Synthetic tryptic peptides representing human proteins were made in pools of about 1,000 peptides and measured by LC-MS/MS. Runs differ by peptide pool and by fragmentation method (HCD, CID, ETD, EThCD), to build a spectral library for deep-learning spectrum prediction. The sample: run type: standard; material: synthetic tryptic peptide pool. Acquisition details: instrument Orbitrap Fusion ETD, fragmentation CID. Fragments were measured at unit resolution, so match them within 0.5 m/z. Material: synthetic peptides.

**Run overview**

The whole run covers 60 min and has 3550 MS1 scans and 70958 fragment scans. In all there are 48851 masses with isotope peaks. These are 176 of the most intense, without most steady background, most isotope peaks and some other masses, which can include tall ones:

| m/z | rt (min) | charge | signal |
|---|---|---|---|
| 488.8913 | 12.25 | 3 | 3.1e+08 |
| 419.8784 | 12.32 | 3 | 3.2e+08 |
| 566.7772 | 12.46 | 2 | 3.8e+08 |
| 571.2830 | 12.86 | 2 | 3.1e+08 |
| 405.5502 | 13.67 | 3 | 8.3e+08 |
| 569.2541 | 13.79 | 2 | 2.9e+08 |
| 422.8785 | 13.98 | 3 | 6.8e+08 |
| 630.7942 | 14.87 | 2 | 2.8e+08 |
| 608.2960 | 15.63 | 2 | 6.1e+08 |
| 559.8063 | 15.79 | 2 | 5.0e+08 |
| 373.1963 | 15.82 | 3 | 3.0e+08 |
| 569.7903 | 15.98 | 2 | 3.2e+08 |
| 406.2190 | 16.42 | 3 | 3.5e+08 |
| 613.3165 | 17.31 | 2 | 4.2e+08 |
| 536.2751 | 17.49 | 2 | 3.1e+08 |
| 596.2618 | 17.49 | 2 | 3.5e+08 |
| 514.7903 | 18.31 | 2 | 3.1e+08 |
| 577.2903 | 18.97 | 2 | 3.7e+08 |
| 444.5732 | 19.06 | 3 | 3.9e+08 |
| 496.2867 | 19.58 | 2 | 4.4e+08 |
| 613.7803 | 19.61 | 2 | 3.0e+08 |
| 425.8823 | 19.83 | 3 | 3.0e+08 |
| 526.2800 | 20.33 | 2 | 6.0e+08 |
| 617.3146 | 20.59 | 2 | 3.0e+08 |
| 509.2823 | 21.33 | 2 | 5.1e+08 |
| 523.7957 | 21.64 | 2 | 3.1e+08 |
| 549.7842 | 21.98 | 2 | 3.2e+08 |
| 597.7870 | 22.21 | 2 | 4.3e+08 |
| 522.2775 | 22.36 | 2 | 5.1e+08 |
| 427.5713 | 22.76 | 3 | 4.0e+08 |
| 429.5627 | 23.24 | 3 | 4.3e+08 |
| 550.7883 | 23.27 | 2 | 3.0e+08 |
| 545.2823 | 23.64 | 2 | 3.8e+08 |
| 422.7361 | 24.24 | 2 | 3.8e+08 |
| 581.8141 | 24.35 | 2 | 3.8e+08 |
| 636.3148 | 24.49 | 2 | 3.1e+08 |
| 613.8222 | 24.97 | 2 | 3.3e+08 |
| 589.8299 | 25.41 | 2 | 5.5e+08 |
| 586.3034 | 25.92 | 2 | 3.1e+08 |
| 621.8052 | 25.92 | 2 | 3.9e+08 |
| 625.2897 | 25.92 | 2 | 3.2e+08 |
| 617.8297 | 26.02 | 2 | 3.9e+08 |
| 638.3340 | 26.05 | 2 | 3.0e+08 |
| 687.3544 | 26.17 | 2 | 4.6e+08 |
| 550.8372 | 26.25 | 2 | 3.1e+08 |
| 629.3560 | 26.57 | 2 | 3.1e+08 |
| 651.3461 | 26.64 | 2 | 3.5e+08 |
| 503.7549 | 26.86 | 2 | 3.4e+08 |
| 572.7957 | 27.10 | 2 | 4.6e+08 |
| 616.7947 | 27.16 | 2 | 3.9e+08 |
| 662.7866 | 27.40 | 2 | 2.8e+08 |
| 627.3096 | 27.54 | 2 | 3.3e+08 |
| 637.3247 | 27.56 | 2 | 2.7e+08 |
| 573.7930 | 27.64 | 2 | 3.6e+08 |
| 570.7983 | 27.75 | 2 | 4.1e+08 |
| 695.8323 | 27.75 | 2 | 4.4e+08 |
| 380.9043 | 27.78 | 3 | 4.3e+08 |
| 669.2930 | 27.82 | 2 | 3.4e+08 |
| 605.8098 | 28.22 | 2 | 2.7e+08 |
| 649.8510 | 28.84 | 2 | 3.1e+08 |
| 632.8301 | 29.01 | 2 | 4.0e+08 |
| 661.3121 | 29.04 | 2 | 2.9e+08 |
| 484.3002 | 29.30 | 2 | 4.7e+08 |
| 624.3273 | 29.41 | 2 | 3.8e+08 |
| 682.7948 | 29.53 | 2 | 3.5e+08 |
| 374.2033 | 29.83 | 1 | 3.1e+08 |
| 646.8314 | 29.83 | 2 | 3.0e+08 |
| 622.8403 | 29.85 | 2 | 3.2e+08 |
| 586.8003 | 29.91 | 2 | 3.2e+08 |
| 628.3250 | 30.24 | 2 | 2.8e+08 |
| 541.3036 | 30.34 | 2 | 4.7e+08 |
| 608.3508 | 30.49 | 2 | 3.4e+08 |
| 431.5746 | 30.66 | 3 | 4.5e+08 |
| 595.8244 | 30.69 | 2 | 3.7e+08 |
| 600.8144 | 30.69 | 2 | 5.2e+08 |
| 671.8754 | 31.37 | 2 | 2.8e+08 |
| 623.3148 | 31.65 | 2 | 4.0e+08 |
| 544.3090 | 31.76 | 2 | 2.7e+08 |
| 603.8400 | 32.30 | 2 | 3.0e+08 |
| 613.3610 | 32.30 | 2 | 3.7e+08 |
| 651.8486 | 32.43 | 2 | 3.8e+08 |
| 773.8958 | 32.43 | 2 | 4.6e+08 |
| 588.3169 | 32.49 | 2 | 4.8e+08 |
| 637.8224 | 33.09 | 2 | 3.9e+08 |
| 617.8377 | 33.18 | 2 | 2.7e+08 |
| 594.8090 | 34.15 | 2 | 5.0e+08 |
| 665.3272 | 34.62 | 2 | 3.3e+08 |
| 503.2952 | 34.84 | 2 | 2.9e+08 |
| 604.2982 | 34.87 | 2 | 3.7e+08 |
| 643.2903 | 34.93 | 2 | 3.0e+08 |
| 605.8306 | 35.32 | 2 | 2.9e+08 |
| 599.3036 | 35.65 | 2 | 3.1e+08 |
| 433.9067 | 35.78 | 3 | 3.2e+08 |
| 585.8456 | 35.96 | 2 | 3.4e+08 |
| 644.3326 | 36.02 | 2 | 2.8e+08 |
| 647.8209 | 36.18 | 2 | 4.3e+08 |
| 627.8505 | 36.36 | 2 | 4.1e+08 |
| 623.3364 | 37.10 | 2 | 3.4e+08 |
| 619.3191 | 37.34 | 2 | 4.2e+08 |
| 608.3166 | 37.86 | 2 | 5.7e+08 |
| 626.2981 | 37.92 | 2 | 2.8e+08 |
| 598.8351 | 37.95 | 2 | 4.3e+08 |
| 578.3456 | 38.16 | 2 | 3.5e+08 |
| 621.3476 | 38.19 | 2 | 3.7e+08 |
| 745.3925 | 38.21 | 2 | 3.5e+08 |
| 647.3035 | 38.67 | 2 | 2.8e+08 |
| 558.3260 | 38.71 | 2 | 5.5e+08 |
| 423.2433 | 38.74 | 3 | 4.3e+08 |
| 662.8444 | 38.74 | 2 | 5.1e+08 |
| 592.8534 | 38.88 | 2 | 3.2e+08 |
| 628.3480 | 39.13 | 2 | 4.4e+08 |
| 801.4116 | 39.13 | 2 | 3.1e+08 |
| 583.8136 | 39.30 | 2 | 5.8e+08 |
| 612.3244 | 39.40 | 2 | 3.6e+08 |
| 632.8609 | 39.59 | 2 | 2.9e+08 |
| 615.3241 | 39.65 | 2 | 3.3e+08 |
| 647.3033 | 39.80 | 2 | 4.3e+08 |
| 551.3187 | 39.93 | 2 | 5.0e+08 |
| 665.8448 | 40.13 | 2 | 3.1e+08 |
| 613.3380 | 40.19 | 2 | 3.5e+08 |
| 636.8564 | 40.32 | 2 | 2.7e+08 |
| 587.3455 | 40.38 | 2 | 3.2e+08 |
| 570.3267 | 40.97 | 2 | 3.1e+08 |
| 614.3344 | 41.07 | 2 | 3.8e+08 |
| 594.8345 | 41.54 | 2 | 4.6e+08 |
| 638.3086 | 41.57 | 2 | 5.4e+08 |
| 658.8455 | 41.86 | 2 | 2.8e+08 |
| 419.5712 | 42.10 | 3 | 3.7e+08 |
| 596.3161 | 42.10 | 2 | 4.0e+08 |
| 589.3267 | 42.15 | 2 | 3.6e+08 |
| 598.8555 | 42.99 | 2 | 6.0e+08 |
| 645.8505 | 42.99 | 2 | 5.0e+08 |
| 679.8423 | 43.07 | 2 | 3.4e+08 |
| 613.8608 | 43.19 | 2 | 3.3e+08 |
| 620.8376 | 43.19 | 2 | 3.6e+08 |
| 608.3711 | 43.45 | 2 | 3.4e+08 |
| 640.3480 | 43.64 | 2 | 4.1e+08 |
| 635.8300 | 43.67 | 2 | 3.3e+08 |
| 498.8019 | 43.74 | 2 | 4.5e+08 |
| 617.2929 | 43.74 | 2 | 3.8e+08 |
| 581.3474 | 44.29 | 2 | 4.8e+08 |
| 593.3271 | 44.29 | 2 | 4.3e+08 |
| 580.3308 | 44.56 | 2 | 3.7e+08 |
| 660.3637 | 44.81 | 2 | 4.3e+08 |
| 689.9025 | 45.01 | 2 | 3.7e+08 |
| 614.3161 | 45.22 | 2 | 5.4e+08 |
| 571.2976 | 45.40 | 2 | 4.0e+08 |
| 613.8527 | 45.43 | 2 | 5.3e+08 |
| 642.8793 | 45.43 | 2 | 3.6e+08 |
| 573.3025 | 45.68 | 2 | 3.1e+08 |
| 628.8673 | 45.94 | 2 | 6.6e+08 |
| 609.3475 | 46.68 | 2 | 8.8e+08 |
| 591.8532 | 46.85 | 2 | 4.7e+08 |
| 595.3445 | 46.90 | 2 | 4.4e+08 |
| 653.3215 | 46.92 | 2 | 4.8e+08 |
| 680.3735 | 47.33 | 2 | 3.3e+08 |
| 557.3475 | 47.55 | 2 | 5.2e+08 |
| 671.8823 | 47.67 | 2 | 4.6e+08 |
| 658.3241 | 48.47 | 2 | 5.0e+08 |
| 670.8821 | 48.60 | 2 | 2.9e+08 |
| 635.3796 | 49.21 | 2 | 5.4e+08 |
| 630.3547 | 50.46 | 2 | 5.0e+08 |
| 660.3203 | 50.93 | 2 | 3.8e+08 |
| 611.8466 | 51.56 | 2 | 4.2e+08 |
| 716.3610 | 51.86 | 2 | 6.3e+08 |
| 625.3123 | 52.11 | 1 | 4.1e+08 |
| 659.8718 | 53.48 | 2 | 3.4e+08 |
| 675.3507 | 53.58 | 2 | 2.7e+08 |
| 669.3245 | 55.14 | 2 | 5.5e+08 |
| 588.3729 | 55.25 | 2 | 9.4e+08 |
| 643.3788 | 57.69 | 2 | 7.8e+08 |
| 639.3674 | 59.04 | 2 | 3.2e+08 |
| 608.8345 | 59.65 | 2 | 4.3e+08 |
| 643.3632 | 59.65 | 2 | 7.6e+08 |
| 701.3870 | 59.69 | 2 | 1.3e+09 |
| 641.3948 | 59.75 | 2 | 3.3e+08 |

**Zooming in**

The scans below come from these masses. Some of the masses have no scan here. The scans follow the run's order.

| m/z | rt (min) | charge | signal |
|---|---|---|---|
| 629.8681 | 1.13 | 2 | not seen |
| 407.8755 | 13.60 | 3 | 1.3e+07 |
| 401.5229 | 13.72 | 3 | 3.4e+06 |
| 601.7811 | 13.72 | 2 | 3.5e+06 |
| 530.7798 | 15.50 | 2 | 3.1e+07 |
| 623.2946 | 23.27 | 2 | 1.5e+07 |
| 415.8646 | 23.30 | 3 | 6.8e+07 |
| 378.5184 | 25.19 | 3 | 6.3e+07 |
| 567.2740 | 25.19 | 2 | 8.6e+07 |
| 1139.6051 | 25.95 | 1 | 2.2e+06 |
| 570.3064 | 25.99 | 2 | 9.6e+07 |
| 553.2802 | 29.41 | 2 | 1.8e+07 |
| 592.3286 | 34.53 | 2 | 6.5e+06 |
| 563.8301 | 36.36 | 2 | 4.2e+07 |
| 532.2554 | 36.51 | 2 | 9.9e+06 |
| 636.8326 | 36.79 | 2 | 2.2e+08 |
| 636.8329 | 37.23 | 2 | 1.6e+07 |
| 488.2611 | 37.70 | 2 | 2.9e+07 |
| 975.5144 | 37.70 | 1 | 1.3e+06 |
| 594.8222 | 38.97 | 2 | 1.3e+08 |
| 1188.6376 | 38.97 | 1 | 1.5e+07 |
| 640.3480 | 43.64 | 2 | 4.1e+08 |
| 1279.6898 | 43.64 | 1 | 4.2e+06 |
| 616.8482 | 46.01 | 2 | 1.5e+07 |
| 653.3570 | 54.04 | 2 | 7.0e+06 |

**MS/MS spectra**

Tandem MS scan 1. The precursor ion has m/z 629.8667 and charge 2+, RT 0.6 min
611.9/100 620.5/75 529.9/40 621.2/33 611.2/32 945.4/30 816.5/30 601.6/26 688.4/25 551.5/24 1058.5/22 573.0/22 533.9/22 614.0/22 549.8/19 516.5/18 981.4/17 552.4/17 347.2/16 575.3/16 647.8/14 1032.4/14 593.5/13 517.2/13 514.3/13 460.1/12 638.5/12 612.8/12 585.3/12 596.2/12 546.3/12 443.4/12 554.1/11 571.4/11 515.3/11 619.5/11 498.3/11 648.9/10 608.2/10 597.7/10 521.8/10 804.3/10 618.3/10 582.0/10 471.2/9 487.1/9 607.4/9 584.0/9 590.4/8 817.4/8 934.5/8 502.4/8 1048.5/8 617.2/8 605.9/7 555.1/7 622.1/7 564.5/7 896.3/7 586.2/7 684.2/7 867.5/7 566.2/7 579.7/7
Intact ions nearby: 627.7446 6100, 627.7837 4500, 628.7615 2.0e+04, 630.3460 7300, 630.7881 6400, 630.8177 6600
Ranked matches: {"ISLEQLDLSLK": "very high"}
Fragment annotation: 347.2 [y3]; 575.3 [y5]; 688.4 [y6]; 816.5 [y7]; 945.4 [y8]; 1058.5 [y9]; 529.9 [y9^2+]; 571.4 [b5]; 981.4 [b9-H2O]; 620.5 [precursor-H2O^2+]; 817.4 [y7 M+1]

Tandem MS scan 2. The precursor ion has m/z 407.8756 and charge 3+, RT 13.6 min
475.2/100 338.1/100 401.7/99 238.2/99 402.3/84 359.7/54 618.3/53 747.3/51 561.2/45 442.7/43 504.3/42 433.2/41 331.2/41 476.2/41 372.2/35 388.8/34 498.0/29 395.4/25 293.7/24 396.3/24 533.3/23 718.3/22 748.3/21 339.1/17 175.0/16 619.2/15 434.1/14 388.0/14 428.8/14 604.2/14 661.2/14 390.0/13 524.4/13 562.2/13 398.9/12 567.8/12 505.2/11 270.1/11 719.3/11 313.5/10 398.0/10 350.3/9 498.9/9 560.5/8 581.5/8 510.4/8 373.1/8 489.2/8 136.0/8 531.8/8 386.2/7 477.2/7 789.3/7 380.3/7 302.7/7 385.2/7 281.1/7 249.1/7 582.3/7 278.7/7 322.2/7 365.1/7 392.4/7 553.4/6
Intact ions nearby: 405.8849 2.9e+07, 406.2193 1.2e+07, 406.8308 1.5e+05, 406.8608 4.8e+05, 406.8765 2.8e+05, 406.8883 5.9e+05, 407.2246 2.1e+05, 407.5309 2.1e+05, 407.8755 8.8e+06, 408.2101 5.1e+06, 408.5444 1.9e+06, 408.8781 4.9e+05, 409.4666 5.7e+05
Ranked matches: {"RIYAGGEHYR": "very high"}
Fragment annotation: 175.0 [y1]; 338.1 [y2]; 475.2 [y3]; 238.2 [y3^2+]; 604.2 [y4]; 302.7 [y4^2+]; 661.2 [y5]; 331.2 [y5^2+]; 718.3 [y6]; 359.7 [y6^2+]; 789.3 [y7]; 395.4 [y7^2+]; 533.3 [y9^2+]; 270.1 [b2]; 433.2 [b3]; 504.3 [b4]; 561.2 [b5]; 281.1 [b5^2+]; 618.3 [b6]; 747.3 [b7]; 442.7 [b8^2+]; 322.2 [y5-H2O^2+]; 386.2 [y7-H2O^2+]; 365.1 [b7-H2O^2+]; 524.4 [b9^2+ or y9-H2O^2+]; 401.7 [precursor-H2O^3+]; 136.0 [Y immonium]; 434.1 [b3 M+1]; 476.2 [y3 M+1]; 505.2 [b4 M+1]; 562.2 [b5 M+1]; 619.2 [b6 M+1]; 719.3 [y6 M+1]; 748.3 [b7 M+1]

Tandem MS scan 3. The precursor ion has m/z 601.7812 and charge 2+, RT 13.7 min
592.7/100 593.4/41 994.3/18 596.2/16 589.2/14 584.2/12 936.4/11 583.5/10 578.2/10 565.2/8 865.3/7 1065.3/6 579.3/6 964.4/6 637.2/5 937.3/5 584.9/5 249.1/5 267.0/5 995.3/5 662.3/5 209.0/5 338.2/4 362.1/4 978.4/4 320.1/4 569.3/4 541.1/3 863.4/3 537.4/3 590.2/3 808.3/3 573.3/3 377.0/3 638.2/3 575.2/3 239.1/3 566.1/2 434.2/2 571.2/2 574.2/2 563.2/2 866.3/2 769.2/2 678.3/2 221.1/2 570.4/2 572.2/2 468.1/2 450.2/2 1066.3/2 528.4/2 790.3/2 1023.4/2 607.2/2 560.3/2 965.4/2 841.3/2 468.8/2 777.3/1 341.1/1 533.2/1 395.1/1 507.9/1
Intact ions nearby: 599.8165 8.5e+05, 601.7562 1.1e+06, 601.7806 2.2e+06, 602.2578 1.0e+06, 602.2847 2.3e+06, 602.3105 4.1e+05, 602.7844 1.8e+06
Ranked matches: {"EHAGPDPHSQK": "very high"}
Fragment annotation: 362.1 [y3]; 596.2 [y5]; 808.3 [y7]; 865.3 [y8]; 936.4 [y9]; 537.4 [y10^2+]; 267.0 [b2]; 338.2 [b3]; 395.1 [b4]; 607.2 [b6]; 841.3 [b8]; 578.2 [y5-H2O]; 249.1 [b2-H2O]; 320.1 [b3-H2O]; 377.0 [b4-H2O]; 589.2 [b6-H2O]; 239.1 [a2]; 592.7 [precursor-H2O^2+]; 590.2 [b6-H2O M+1]; 866.3 [y8 M+1]; 937.3 [y9 M+1]

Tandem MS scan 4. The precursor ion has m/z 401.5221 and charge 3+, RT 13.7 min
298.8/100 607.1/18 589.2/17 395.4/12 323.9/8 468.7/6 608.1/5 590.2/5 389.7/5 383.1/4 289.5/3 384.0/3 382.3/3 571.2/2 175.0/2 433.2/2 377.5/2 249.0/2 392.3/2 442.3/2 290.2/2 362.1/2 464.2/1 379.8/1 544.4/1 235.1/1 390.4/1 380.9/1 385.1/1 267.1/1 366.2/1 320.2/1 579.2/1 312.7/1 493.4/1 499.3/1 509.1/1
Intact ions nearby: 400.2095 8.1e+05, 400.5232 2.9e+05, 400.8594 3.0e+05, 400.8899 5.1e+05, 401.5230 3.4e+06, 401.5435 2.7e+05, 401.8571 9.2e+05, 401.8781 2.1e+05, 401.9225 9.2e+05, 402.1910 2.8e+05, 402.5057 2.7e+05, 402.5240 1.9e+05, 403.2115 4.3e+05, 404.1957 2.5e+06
Ranked matches: {"EHAGPDPHSQK": "very high"}
Fragment annotation: 298.8 [y5^2+]; 433.2 [y8^2+]; 468.7 [y9^2+]; 607.1 [b6]; 589.2 [b6-H2O]; 590.2 [b6-H2O M+1]; 608.1 [b6 M+1]

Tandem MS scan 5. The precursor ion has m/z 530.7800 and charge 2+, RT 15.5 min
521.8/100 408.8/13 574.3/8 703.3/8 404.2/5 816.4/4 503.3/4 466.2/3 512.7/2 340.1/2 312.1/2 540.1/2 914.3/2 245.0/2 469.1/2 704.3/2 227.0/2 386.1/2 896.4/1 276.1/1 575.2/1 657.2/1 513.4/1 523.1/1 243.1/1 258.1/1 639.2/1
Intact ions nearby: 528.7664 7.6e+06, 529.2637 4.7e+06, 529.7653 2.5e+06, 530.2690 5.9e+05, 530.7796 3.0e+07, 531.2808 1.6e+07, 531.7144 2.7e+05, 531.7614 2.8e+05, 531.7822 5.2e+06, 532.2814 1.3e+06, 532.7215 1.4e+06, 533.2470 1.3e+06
Ranked matches: {"EDIEAVKEK": "very high"}
Fragment annotation: 276.1 [y2]; 404.2 [y3]; 503.3 [y4]; 574.3 [y5]; 703.3 [y6]; 816.4 [y7]; 408.8 [y7^2+]; 466.2 [y8^2+]; 245.0 [b2]; 657.2 [b6]; 227.0 [b2-H2O]; 340.1 [b3-H2O]; 469.1 [b4-H2O]; 540.1 [b5-H2O]; 639.2 [b6-H2O]; 896.4 [b8-H2O]; 521.8 [precursor-H2O^2+]; 575.2 [y5 M+1]; 704.3 [y6 M+1]

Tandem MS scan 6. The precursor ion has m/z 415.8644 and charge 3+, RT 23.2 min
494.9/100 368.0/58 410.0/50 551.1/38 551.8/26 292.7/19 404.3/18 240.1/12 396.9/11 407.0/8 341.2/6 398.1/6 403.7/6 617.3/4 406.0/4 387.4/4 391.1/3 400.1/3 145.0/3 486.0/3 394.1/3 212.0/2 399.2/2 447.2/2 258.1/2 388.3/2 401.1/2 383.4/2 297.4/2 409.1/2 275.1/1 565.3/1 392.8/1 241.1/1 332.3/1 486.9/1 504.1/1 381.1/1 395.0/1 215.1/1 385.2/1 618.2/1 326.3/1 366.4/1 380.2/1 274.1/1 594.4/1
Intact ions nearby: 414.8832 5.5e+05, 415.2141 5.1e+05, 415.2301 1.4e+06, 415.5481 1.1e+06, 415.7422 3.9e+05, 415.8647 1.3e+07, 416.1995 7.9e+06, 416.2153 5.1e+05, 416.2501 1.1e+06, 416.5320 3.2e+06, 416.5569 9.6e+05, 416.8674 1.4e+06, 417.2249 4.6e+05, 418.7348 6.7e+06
Ranked matches: {"GSLC(cam)FPHGGTGR": "very high"}
Fragment annotation: 447.2 [y5]; 292.7 [y6^2+]; 341.2 [y7^2+]; 494.9 [y9^2+]; 551.1 [y10^2+]; 368.0 [y10^3+]; 396.9 [y11^3+]; 145.0 [b2]; 258.1 [b3]; 240.1 [b3-H2O]; 410.0 [precursor-H2O^3+]

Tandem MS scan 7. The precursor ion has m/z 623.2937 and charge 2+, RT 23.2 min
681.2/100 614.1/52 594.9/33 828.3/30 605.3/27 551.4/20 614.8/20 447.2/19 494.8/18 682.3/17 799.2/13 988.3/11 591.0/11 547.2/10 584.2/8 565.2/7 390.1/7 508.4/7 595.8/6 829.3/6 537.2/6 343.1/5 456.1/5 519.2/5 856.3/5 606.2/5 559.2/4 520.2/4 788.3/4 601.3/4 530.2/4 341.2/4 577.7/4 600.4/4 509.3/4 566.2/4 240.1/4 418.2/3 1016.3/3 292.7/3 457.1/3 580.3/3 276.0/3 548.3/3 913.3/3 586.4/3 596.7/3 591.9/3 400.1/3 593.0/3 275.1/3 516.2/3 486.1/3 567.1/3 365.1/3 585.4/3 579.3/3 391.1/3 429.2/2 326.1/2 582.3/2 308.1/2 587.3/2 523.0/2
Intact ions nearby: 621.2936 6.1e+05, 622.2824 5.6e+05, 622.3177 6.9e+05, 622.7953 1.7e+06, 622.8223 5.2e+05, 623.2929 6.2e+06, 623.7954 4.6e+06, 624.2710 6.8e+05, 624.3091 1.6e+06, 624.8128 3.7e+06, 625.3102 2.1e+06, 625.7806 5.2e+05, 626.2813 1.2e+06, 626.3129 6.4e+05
The same neutral mass as scan 6, in a different charge state and at about the same time. The peaks in common include that scan's y5, y9^2+ and y10^2+.
Ranked matches: {"GSLC(cam)FPHGGTGR": "very high"}
Fragment annotation: 447.2 [y5]; 584.2 [y6]; 681.2 [y7]; 828.3 [y8]; 988.3 [y9]; 494.8 [y9^2+]; 551.4 [y10^2+]; 594.9 [y11^2+]; 418.2 [b4]; 565.2 [b5]; 799.2 [b7]; 856.3 [b8]; 913.3 [b9]; 240.1 [b3-H2O]; 400.1 [b4-H2O]; 547.2 [b5-H2O]; 537.2 [a5]; 614.1 [precursor-H2O^2+]; 548.3 [b5-H2O M+1]; 585.4 [y6 M+1]; 682.3 [y7 M+1]; 829.3 [y8 M+1]

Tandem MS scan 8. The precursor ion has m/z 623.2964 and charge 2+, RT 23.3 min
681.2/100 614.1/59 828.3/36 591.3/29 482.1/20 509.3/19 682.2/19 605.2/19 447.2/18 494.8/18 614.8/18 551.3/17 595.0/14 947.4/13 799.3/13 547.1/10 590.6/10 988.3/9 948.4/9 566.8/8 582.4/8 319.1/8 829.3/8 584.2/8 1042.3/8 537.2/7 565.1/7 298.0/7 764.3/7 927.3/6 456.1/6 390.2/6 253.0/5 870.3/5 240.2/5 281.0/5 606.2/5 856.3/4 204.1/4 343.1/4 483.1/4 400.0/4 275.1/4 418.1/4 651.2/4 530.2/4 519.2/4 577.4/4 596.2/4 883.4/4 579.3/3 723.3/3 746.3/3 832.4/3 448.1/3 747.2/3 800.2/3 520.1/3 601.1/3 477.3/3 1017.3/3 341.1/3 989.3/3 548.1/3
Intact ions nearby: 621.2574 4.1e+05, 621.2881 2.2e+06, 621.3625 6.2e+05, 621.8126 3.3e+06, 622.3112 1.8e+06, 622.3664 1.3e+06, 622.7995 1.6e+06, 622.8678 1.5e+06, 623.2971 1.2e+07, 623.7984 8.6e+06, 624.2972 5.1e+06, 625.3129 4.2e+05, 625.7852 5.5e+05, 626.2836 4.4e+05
The same precursor as scan 7 and at about the same time. Shared peaks include that scan's y5, y6, y7, y8, y9, y9^2+, y10^2+ and y11^2+.
Ranked matches: {"GSLC(cam)FPHGGTGR": "very high"}
Fragment annotation: 447.2 [y5]; 584.2 [y6]; 681.2 [y7]; 341.1 [y7^2+]; 828.3 [y8]; 988.3 [y9]; 494.8 [y9^2+]; 551.3 [y10^2+]; 595.0 [y11^2+]; 418.1 [b4]; 565.1 [b5]; 799.3 [b7]; 856.3 [b8]; 240.2 [b3-H2O]; 400.0 [b4-H2O]; 547.1 [b5-H2O]; 537.2 [a5]; 614.1 [precursor-H2O^2+]; 448.1 [y5 M+1]; 682.2 [y7 M+1]; 800.2 [b7 M+1]; 829.3 [y8 M+1]; 989.3 [y9 M+1]

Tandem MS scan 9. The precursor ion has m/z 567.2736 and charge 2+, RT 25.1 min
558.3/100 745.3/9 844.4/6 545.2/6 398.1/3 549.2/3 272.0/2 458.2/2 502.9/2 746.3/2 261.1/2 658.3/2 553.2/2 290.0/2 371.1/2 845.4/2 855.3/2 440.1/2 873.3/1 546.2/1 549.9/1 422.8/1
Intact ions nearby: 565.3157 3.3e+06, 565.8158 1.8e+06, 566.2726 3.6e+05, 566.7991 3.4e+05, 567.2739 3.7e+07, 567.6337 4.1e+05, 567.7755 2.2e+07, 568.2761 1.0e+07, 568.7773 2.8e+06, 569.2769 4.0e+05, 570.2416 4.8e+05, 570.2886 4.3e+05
Ranked matches: {"EC(cam)VSLFHGGK": "very high"}
Fragment annotation: 261.1 [y3]; 398.1 [y4]; 545.2 [y5]; 658.3 [y6]; 745.3 [y7]; 844.4 [y8]; 502.9 [y9^2+]; 290.0 [b2]; 873.3 [b7]; 272.0 [b2-H2O]; 371.1 [b3-H2O]; 458.2 [b4-H2O]; 855.3 [b7-H2O]; 558.3 [precursor-H2O^2+]; 546.2 [y5 M+1]; 746.3 [y7 M+1]; 845.4 [y8 M+1]

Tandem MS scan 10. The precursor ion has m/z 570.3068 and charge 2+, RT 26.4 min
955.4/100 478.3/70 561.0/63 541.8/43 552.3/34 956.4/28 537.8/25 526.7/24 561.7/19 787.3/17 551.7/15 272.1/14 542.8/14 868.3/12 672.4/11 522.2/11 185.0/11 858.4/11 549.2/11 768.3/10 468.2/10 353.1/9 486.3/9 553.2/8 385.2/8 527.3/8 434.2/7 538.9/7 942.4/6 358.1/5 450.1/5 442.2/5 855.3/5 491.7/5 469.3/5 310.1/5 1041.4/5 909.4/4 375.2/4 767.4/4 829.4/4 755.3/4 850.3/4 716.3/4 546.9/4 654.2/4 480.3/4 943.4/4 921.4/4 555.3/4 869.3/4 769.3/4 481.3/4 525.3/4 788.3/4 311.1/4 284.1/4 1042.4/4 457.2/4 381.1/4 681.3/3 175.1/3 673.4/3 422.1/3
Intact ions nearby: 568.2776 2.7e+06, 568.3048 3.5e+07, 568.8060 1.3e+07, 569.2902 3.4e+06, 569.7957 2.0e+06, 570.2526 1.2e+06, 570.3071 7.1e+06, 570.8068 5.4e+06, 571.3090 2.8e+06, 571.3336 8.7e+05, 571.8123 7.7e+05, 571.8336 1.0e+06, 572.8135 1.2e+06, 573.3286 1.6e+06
Ranked matches: {"SPPADVSTLPR": "very high"}
Fragment annotation: 175.1 [y1]; 272.1 [y2]; 385.2 [y3]; 486.3 [y4]; 672.4 [y6]; 787.3 [y7]; 858.4 [y8]; 955.4 [y9]; 478.3 [y9^2+]; 526.7 [y10^2+]; 185.0 [b2]; 353.1 [b4]; 468.2 [b5]; 654.2 [b7]; 755.3 [b8]; 868.3 [b9]; 450.1 [b5-H2O]; 549.2 [b6-H2O]; 850.3 [b9-H2O]; 561.0 [precursor-H2O^2+]; 673.4 [y6 M+1]; 788.3 [y7 M+1]; 869.3 [b9 M+1]; 956.4 [y9 M+1]

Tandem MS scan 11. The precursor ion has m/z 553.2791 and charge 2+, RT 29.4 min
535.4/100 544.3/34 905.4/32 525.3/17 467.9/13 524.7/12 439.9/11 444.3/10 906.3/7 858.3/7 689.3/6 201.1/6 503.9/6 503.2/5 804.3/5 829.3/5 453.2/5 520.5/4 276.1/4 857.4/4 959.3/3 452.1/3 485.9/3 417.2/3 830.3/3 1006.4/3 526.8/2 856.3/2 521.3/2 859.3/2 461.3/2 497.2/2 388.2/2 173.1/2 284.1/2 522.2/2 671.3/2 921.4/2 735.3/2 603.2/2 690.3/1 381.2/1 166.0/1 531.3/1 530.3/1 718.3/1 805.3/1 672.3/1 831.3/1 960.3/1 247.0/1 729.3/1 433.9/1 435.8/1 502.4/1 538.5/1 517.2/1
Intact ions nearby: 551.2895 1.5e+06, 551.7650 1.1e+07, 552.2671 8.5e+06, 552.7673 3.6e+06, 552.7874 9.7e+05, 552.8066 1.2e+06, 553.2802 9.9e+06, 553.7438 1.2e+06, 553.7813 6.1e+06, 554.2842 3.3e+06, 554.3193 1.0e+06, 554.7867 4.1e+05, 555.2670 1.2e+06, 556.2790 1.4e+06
Ranked matches: {"VTTDWDLQK": "very high"}
Fragment annotation: 388.2 [y3]; 503.2 [y4]; 689.3 [y5]; 804.3 [y6]; 905.4 [y7]; 453.2 [y7^2+]; 1006.4 [y8]; 503.9 [y8^2+]; 201.1 [b2]; 417.2 [b4]; 603.2 [b5]; 959.3 [b8]; 444.3 [y7-H2O^2+]; 544.3 [precursor-H2O^2+]; 690.3 [y5 M+1]; 805.3 [y6 M+1]; 906.3 [y7 M+1]; 960.3 [b8 M+1]

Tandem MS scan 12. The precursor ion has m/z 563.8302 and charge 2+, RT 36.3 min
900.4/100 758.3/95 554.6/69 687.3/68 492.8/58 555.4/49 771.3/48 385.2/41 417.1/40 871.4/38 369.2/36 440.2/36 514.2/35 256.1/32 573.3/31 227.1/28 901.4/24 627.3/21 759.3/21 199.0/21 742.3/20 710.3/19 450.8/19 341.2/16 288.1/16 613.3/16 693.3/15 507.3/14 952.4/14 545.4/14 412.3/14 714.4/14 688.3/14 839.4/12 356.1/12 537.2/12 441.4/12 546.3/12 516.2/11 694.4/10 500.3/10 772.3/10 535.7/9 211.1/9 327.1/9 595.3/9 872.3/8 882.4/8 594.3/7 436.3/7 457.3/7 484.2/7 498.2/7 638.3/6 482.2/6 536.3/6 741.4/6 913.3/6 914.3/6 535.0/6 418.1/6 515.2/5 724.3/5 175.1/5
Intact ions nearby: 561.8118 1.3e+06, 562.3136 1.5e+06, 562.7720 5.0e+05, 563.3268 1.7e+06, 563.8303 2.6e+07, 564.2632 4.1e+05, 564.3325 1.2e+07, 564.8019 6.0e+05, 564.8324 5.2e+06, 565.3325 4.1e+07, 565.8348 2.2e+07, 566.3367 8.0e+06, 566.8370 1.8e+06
Ranked matches: {"ILEGSLEPLR": "high"}
Fragment annotation: 175.1 [y1]; 288.1 [y2]; 385.2 [y3]; 514.2 [y4]; 627.3 [y5]; 714.4 [y6]; 771.3 [y7]; 900.4 [y8]; 450.8 [y8^2+]; 507.3 [y9^2+]; 227.1 [b2]; 356.1 [b3]; 500.3 [b5]; 613.3 [b6]; 742.3 [b7]; 839.4 [b8]; 952.4 [b9]; 882.4 [y8-H2O]; 498.2 [y9-H2O^2+]; 482.2 [b5-H2O]; 595.3 [b6-H2O]; 724.3 [b7-H2O]; 199.0 [a2]; 554.6 [precursor-H2O^2+]; 515.2 [y4 M+1]; 772.3 [y7 M+1]; 901.4 [y8 M+1]

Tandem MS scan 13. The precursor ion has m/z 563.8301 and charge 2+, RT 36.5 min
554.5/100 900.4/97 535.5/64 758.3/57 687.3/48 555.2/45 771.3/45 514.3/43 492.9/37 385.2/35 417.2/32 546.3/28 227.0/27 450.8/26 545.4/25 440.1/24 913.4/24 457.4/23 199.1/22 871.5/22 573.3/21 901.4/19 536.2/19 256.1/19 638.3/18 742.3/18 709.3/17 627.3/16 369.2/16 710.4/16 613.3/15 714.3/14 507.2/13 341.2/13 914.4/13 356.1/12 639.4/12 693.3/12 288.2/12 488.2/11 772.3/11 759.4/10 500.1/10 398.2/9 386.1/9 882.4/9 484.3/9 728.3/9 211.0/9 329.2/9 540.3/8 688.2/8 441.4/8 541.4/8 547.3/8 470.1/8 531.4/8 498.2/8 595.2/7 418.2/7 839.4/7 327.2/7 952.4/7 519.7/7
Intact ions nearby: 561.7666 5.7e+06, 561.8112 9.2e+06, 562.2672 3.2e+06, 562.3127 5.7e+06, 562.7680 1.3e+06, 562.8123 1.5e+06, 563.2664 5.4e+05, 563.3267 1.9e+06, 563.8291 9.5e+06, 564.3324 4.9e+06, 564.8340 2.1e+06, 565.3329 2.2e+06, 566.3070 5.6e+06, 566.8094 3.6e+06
Same precursor as scan 12 and at about the same time. Recurring here: scan 12's y3, y4, y5, y6, y7, y8, y8^2+ and y9^2+.
Ranked matches: {"ILEGSLEPLR": "high"}
Fragment annotation: 288.2 [y2]; 385.2 [y3]; 514.3 [y4]; 627.3 [y5]; 714.3 [y6]; 771.3 [y7]; 900.4 [y8]; 450.8 [y8^2+]; 507.2 [y9^2+]; 227.0 [b2]; 356.1 [b3]; 500.1 [b5]; 613.3 [b6]; 742.3 [b7]; 839.4 [b8]; 952.4 [b9]; 882.4 [y8-H2O]; 498.2 [y9-H2O^2+]; 595.2 [b6-H2O]; 199.1 [a2]; 554.5 [precursor-H2O^2+]; 386.1 [y3 M+1]; 772.3 [y7 M+1]; 901.4 [y8 M+1]

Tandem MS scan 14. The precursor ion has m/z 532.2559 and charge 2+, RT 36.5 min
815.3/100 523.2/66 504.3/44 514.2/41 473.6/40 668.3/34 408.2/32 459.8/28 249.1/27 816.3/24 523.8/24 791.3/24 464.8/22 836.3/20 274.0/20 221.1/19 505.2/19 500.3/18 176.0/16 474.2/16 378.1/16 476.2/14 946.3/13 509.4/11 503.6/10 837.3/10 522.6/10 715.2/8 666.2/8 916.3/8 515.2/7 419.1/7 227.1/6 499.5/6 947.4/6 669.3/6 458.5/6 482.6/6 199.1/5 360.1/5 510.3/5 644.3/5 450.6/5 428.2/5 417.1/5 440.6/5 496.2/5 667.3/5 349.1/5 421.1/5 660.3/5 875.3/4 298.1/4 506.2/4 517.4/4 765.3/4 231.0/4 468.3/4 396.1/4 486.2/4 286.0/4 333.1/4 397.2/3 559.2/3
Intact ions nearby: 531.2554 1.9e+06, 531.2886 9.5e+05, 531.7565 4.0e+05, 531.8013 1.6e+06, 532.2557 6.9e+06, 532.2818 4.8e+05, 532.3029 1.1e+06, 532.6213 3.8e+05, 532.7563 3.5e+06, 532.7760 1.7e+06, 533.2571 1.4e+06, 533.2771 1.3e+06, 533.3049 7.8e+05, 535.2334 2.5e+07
Ranked matches: {"FTFYRC(cam)AV": "very high"}
Fragment annotation: 349.1 [y3]; 505.2 [y4]; 668.3 [y5]; 815.3 [y6]; 408.2 [y6^2+]; 916.3 [y7]; 249.1 [b2]; 396.1 [b3]; 559.2 [b4]; 715.2 [b5]; 875.3 [b6]; 946.3 [b7]; 473.6 [b7^2+]; 231.0 [b2-H2O]; 378.1 [b3-H2O]; 221.1 [a2]; 523.2 [precursor-H2O^2+]; 506.2 [y4 M+1]; 669.3 [y5 M+1]; 816.3 [y6 M+1]; 947.4 [b7 M+1]

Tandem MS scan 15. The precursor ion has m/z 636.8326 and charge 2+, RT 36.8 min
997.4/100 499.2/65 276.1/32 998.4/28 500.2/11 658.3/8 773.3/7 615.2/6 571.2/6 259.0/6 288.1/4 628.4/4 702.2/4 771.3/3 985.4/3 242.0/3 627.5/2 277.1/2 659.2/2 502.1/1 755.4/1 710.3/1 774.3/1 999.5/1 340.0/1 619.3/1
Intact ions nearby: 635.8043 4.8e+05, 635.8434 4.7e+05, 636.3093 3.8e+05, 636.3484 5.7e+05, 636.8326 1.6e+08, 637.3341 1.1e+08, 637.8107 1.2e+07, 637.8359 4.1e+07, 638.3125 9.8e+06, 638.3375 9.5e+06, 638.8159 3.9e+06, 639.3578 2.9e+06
Ranked matches: {"FQPELSAPDLR": "very high"}
Fragment annotation: 288.1 [y2]; 500.2 [y4]; 571.2 [y5]; 658.3 [y6]; 771.3 [y7]; 997.4 [y9]; 499.2 [y9^2+]; 276.1 [b2]; 502.1 [b4]; 615.2 [b5]; 702.2 [b6]; 773.3 [b7]; 985.4 [b9]; 259.0 [b2-NH3]; 755.4 [b7-H2O]; 659.2 [y6 M+1]; 774.3 [b7 M+1]; 998.4 [y9 M+1]

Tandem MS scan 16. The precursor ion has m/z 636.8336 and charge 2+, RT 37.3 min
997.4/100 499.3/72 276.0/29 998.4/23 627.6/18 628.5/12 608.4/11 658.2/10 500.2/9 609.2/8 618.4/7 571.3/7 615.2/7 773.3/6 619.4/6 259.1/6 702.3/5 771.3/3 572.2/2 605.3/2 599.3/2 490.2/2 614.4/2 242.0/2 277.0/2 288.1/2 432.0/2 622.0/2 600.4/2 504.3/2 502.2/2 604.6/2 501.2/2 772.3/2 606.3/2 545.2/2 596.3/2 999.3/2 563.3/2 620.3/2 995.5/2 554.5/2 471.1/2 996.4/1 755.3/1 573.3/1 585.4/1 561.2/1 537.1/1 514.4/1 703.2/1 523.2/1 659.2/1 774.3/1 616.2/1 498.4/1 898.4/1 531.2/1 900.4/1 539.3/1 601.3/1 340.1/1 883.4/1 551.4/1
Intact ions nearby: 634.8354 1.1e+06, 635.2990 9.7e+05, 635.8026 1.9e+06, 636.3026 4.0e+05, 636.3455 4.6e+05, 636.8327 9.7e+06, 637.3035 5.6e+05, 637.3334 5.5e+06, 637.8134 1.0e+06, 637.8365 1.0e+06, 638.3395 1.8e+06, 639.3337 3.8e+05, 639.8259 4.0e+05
Same precursor as scan 15. Recurring here: that scan's b7, y2, y4, y5, y6, y7, y9 and y9^2+.
Ranked matches: {"FQPELSAPDLR": "very high"}
Fragment annotation: 288.1 [y2]; 500.2 [y4]; 571.3 [y5]; 658.2 [y6]; 771.3 [y7]; 997.4 [y9]; 499.3 [y9^2+]; 276.0 [b2]; 615.2 [b5]; 702.3 [b6]; 773.3 [b7]; 490.2 [y9-H2O^2+]; 259.1 [b2-NH3]; 627.6 [precursor-H2O^2+]; 501.2 [y4 M+1]; 572.2 [y5 M+1]; 616.2 [b5 M+1]; 659.2 [y6 M+1]; 703.2 [b6 M+1]; 772.3 [y7 M+1]; 774.3 [b7 M+1]; 998.4 [y9 M+1]

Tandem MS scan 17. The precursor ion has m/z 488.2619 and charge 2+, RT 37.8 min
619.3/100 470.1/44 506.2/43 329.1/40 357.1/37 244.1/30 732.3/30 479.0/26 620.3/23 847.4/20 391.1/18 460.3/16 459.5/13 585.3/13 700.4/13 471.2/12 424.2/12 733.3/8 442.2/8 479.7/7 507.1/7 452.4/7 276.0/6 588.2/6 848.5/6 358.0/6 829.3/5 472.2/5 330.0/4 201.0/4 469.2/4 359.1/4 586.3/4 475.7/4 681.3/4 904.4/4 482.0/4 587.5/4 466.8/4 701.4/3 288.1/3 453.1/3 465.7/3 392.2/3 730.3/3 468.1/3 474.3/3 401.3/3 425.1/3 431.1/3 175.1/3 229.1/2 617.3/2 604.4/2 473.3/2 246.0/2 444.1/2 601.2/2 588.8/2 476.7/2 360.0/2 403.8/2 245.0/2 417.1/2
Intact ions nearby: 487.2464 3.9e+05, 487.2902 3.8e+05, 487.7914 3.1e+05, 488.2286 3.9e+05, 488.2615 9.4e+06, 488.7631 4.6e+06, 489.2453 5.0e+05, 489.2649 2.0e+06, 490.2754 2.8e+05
Ranked matches: {"AGDIIDFPK": "very high"}
Fragment annotation: 391.1 [y3]; 506.2 [y4]; 619.3 [y5]; 847.4 [y7]; 424.2 [y7^2+]; 904.4 [y8]; 357.1 [b4]; 470.1 [b5]; 585.3 [b6]; 829.3 [b8]; 601.2 [y5-H2O]; 329.1 [a4]; 442.2 [a5]; 244.1 [y2 or b3]; 732.3 [y6 or b7]; 479.0 [precursor-H2O^2+]; 358.0 [b4 M+1]; 392.2 [y3 M+1]; 471.2 [b5 M+1]; 507.1 [y4 M+1]; 586.3 [b6 M+1]; 620.3 [y5 M+1]; 848.5 [y7 M+1]

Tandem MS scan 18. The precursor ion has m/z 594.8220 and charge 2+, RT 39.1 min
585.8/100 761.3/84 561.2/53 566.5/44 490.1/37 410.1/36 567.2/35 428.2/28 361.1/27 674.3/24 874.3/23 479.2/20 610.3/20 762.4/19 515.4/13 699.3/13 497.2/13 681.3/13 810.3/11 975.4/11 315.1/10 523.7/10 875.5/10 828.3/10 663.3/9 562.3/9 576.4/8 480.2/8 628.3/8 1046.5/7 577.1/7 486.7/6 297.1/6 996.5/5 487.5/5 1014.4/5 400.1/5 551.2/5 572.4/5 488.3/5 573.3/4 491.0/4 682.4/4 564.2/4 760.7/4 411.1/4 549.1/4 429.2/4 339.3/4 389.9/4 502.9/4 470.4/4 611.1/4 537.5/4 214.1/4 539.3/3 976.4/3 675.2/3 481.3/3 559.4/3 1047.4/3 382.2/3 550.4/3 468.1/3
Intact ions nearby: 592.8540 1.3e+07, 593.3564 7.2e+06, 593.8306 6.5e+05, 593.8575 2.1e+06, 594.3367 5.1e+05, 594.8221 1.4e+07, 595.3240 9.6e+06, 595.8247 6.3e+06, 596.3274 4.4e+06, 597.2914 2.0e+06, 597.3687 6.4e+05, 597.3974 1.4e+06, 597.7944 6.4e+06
Ranked matches: {"AAATISIAEWR": "very high"}
Fragment annotation: 361.1 [y2]; 490.1 [y3]; 561.2 [y4]; 674.3 [y5]; 761.3 [y6]; 874.3 [y7]; 975.4 [y8]; 1046.5 [y9]; 523.7 [y9^2+]; 559.4 [y10^2+]; 214.1 [b3]; 315.1 [b4]; 428.2 [b5]; 628.3 [b7]; 699.3 [b8]; 828.3 [b9]; 1014.4 [b10]; 479.2 [y8-H2O^2+]; 297.1 [b4-H2O]; 410.1 [b5-H2O]; 497.2 [b6-H2O]; 610.3 [b7-H2O]; 681.3 [b8-H2O]; 810.3 [b9-H2O]; 996.5 [b10-H2O]; 400.1 [a5]; 585.8 [precursor-H2O^2+]; 411.1 [b5-H2O M+1]; 429.2 [b5 M+1]; 491.0 [y3 M+1]; 562.3 [y4 M+1]; 675.2 [y5 M+1]; 682.4 [b8-H2O M+1]; 762.4 [y6 M+1]; 875.5 [y7 M+1]; 976.4 [y8 M+1]; 1047.4 [y9 M+1]

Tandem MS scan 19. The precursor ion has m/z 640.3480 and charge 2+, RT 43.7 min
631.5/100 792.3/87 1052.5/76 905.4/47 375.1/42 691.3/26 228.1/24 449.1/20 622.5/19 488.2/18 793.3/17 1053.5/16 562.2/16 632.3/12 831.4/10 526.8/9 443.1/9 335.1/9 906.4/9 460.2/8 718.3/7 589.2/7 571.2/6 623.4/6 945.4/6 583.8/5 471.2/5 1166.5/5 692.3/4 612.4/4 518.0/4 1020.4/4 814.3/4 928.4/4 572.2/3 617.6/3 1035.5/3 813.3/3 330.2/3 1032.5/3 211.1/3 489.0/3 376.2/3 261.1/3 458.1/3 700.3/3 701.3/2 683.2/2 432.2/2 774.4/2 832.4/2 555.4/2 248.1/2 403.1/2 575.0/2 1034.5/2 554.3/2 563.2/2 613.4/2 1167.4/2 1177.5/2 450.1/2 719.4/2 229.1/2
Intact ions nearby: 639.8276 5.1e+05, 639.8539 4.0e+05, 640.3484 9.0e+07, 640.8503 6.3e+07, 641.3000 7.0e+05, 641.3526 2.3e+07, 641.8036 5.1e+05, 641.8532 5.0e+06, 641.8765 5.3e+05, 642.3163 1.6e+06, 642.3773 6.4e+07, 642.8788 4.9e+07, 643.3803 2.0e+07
Ranked matches: {"INFLTELNSTK": "very high"}
Fragment annotation: 248.1 [y2]; 335.1 [y3]; 449.1 [y4]; 562.2 [y5]; 691.3 [y6]; 792.3 [y7]; 905.4 [y8]; 1052.5 [y9]; 526.8 [y9^2+]; 1166.5 [y10]; 583.8 [y10^2+]; 228.1 [b2]; 375.1 [b3]; 488.2 [b4]; 589.2 [b5]; 718.3 [b6]; 831.4 [b7]; 945.4 [b8]; 1032.5 [b9]; 432.2 [y4-NH3]; 774.4 [y7-H2O]; 1034.5 [y9-H2O]; 1035.5 [y9-NH3]; 211.1 [b2-NH3]; 471.2 [b4-NH3]; 571.2 [b5-H2O]; 700.3 [b6-H2O]; 813.3 [b7-H2O]; 814.3 [b7-NH3]; 928.4 [b8-NH3]; 460.2 [a4]; 631.5 [precursor-H2O^2+]; 376.2 [b3 M+1]; 450.1 [y4 M+1]; 489.0 [b4 M+1]; 563.2 [y5 M+1]; 692.3 [y6 M+1]; 719.4 [b6 M+1]; 793.3 [y7 M+1]; 832.4 [b7 M+1]; 906.4 [y8 M+1]; 1053.5 [y9 M+1]; 1167.4 [y10 M+1]

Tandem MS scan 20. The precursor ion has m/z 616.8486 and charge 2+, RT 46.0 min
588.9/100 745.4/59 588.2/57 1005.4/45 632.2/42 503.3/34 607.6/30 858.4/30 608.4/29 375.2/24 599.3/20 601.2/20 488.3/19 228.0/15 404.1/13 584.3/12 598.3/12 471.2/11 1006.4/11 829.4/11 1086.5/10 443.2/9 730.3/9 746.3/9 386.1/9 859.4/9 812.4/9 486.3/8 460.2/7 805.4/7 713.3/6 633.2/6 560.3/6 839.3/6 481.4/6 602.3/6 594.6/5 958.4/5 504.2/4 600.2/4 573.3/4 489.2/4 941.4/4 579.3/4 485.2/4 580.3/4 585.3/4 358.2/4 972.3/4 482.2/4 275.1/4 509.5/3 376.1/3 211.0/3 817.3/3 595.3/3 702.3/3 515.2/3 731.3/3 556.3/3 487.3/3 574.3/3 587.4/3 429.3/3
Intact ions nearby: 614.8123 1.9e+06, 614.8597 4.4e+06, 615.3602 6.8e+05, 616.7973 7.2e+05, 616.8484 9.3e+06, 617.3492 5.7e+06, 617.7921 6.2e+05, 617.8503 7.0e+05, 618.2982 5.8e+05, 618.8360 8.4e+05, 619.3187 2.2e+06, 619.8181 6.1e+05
Ranked matches: {"VKMEIEKDLK": "high"}
Fragment annotation: 375.2 [y3]; 503.3 [y4]; 632.2 [y5]; 745.4 [y6]; 1005.4 [y8]; 228.0 [b2]; 488.3 [b4]; 601.2 [b5]; 730.3 [b6]; 858.4 [b7]; 1086.5 [b9]; 358.2 [y3-NH3]; 485.2 [y4-H2O]; 486.3 [y4-NH3]; 211.0 [b2-NH3]; 471.2 [b4-NH3]; 713.3 [b6-NH3]; 460.2 [a4]; 573.3 [a5]; 702.3 [a6]; 607.6 [precursor-H2O^2+]; 376.1 [y3 M+1]; 487.3 [y4-NH3 M+1]; 489.2 [b4 M+1]; 504.2 [y4 M+1]; 602.3 [b5 M+1]; 633.2 [y5 M+1]; 731.3 [b6 M+1]; 746.3 [y6 M+1]; 859.4 [b7 M+1]; 1006.4 [y8 M+1]

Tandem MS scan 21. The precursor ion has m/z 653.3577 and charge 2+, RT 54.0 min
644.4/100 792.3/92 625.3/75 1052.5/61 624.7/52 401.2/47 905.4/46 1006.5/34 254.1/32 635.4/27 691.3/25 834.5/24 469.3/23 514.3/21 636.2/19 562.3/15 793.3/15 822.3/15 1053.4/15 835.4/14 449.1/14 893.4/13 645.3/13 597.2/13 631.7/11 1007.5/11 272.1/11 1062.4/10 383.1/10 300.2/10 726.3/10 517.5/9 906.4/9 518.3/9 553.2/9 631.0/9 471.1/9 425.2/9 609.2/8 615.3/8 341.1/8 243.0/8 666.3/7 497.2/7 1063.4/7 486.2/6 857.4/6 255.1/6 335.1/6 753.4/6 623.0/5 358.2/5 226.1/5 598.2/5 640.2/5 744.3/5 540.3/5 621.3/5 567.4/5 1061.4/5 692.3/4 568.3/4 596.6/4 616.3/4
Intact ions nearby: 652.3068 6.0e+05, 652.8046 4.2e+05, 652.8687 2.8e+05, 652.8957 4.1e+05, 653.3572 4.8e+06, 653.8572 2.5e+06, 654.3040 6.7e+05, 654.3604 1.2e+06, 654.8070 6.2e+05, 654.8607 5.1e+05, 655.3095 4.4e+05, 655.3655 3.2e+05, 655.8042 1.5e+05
Compared with scan 19, this peptide measures about 26.02 Da heavier. The peaks in common include scan 19's y3, y4, y5, y6, y7, y8 and y9. Shifted by that mass: scan 19's b2 to 254.1, b3 to 401.2, b4 to 514.3, b5 to 615.3, b6 to 744.3.
Ranked matches: {"(+26)-INFLTELNSTK": "moderate"}
Fragment annotation: 335.1 [y3]; 449.1 [y4]; 562.3 [y5]; 691.3 [y6]; 792.3 [y7]; 905.4 [y8]; 1052.5 [y9]; 254.1 [b2]; 401.2 [b3]; 514.3 [b4]; 615.3 [b5]; 744.3 [b6]; 857.4 [b7]; 383.1 [b3-H2O]; 497.2 [b4-NH3]; 597.2 [b5-H2O]; 726.3 [b6-H2O]; 226.1 [a2]; 486.2 [a4]; 644.4 [precursor-H2O^2+]; 616.3 [b5 M+1]; 692.3 [y6 M+1]; 793.3 [y7 M+1]; 906.4 [y8 M+1]; 1053.4 [y9 M+1]

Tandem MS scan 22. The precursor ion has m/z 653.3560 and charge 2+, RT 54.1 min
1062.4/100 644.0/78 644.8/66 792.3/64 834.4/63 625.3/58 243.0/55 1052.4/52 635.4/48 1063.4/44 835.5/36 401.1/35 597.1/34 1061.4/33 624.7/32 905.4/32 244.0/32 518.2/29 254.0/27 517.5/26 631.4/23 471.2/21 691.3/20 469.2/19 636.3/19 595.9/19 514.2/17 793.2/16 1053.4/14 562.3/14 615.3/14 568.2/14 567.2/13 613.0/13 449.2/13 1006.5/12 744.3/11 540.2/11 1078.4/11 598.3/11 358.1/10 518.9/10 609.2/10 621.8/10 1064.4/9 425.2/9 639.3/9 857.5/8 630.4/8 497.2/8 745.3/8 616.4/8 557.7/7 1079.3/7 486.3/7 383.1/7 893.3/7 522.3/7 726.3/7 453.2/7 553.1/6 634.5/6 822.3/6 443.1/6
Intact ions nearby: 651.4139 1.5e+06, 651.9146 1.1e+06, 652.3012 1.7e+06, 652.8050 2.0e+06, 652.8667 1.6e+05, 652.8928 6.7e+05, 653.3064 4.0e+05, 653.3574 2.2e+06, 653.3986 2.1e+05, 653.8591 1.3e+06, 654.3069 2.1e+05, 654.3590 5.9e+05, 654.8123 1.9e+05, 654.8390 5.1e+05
Against scan 19, this peptide measures about 26.02 Da heavier. Recurring here: scan 19's y4, y5, y6, y7, y8 and y9. Shifted by that mass: scan 19's b2 to 254.0, b3 to 401.1, b4 to 514.2, b5 to 615.3, b6 to 744.3.
Ranked matches: {"(+26)-INFLTELNSTK": "moderate"}
Fragment annotation: 449.2 [y4]; 562.3 [y5]; 691.3 [y6]; 792.3 [y7]; 905.4 [y8]; 453.2 [y8^2+]; 1052.4 [y9]; 254.0 [b2]; 401.1 [b3]; 514.2 [b4]; 615.3 [b5]; 744.3 [b6]; 857.5 [b7]; 383.1 [b3-H2O]; 497.2 [b4-NH3]; 726.3 [b6-H2O]; 486.3 [a4]; 644.0 [precursor-H2O^2+]; 793.2 [y7 M+1]; 1053.4 [y9 M+1]

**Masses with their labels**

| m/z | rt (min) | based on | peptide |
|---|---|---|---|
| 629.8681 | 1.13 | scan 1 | ISLEQLDLSLK |
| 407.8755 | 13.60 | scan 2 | RIYAGGEHYR |
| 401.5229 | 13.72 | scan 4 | EHAGPDPHSQK |
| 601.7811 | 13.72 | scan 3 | EHAGPDPHSQK |
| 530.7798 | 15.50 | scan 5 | EDIEAVKEK |
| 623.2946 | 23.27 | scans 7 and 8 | GSLC(cam)FPHGGTGR |
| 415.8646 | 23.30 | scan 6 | GSLC(cam)FPHGGTGR |
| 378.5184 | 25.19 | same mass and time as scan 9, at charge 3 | EC(cam)VSLFHGGK |
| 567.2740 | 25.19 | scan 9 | EC(cam)VSLFHGGK |
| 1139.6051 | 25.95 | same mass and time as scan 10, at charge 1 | SPPADVSTLPR |
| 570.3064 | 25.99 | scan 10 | SPPADVSTLPR |
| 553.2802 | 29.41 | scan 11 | VTTDWDLQK |
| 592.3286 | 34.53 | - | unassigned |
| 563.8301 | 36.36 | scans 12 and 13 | ILEGSLEPLR |
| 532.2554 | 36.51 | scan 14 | FTFYRC(cam)AV |
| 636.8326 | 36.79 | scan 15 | FQPELSAPDLR |
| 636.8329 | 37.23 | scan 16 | FQPELSAPDLR |
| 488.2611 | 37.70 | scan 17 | AGDIIDFPK |
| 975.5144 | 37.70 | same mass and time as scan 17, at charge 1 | AGDIIDFPK |
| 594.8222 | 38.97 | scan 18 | AAATISIAEWR |
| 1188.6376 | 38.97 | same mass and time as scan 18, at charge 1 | AAATISIAEWR |
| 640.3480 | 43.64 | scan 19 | INFLTELNSTK |
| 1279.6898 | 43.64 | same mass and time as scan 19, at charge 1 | INFLTELNSTK |
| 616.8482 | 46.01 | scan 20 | VKMEIEKDLK |
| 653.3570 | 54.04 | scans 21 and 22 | (+26)-INFLTELNSTK (uncertain) |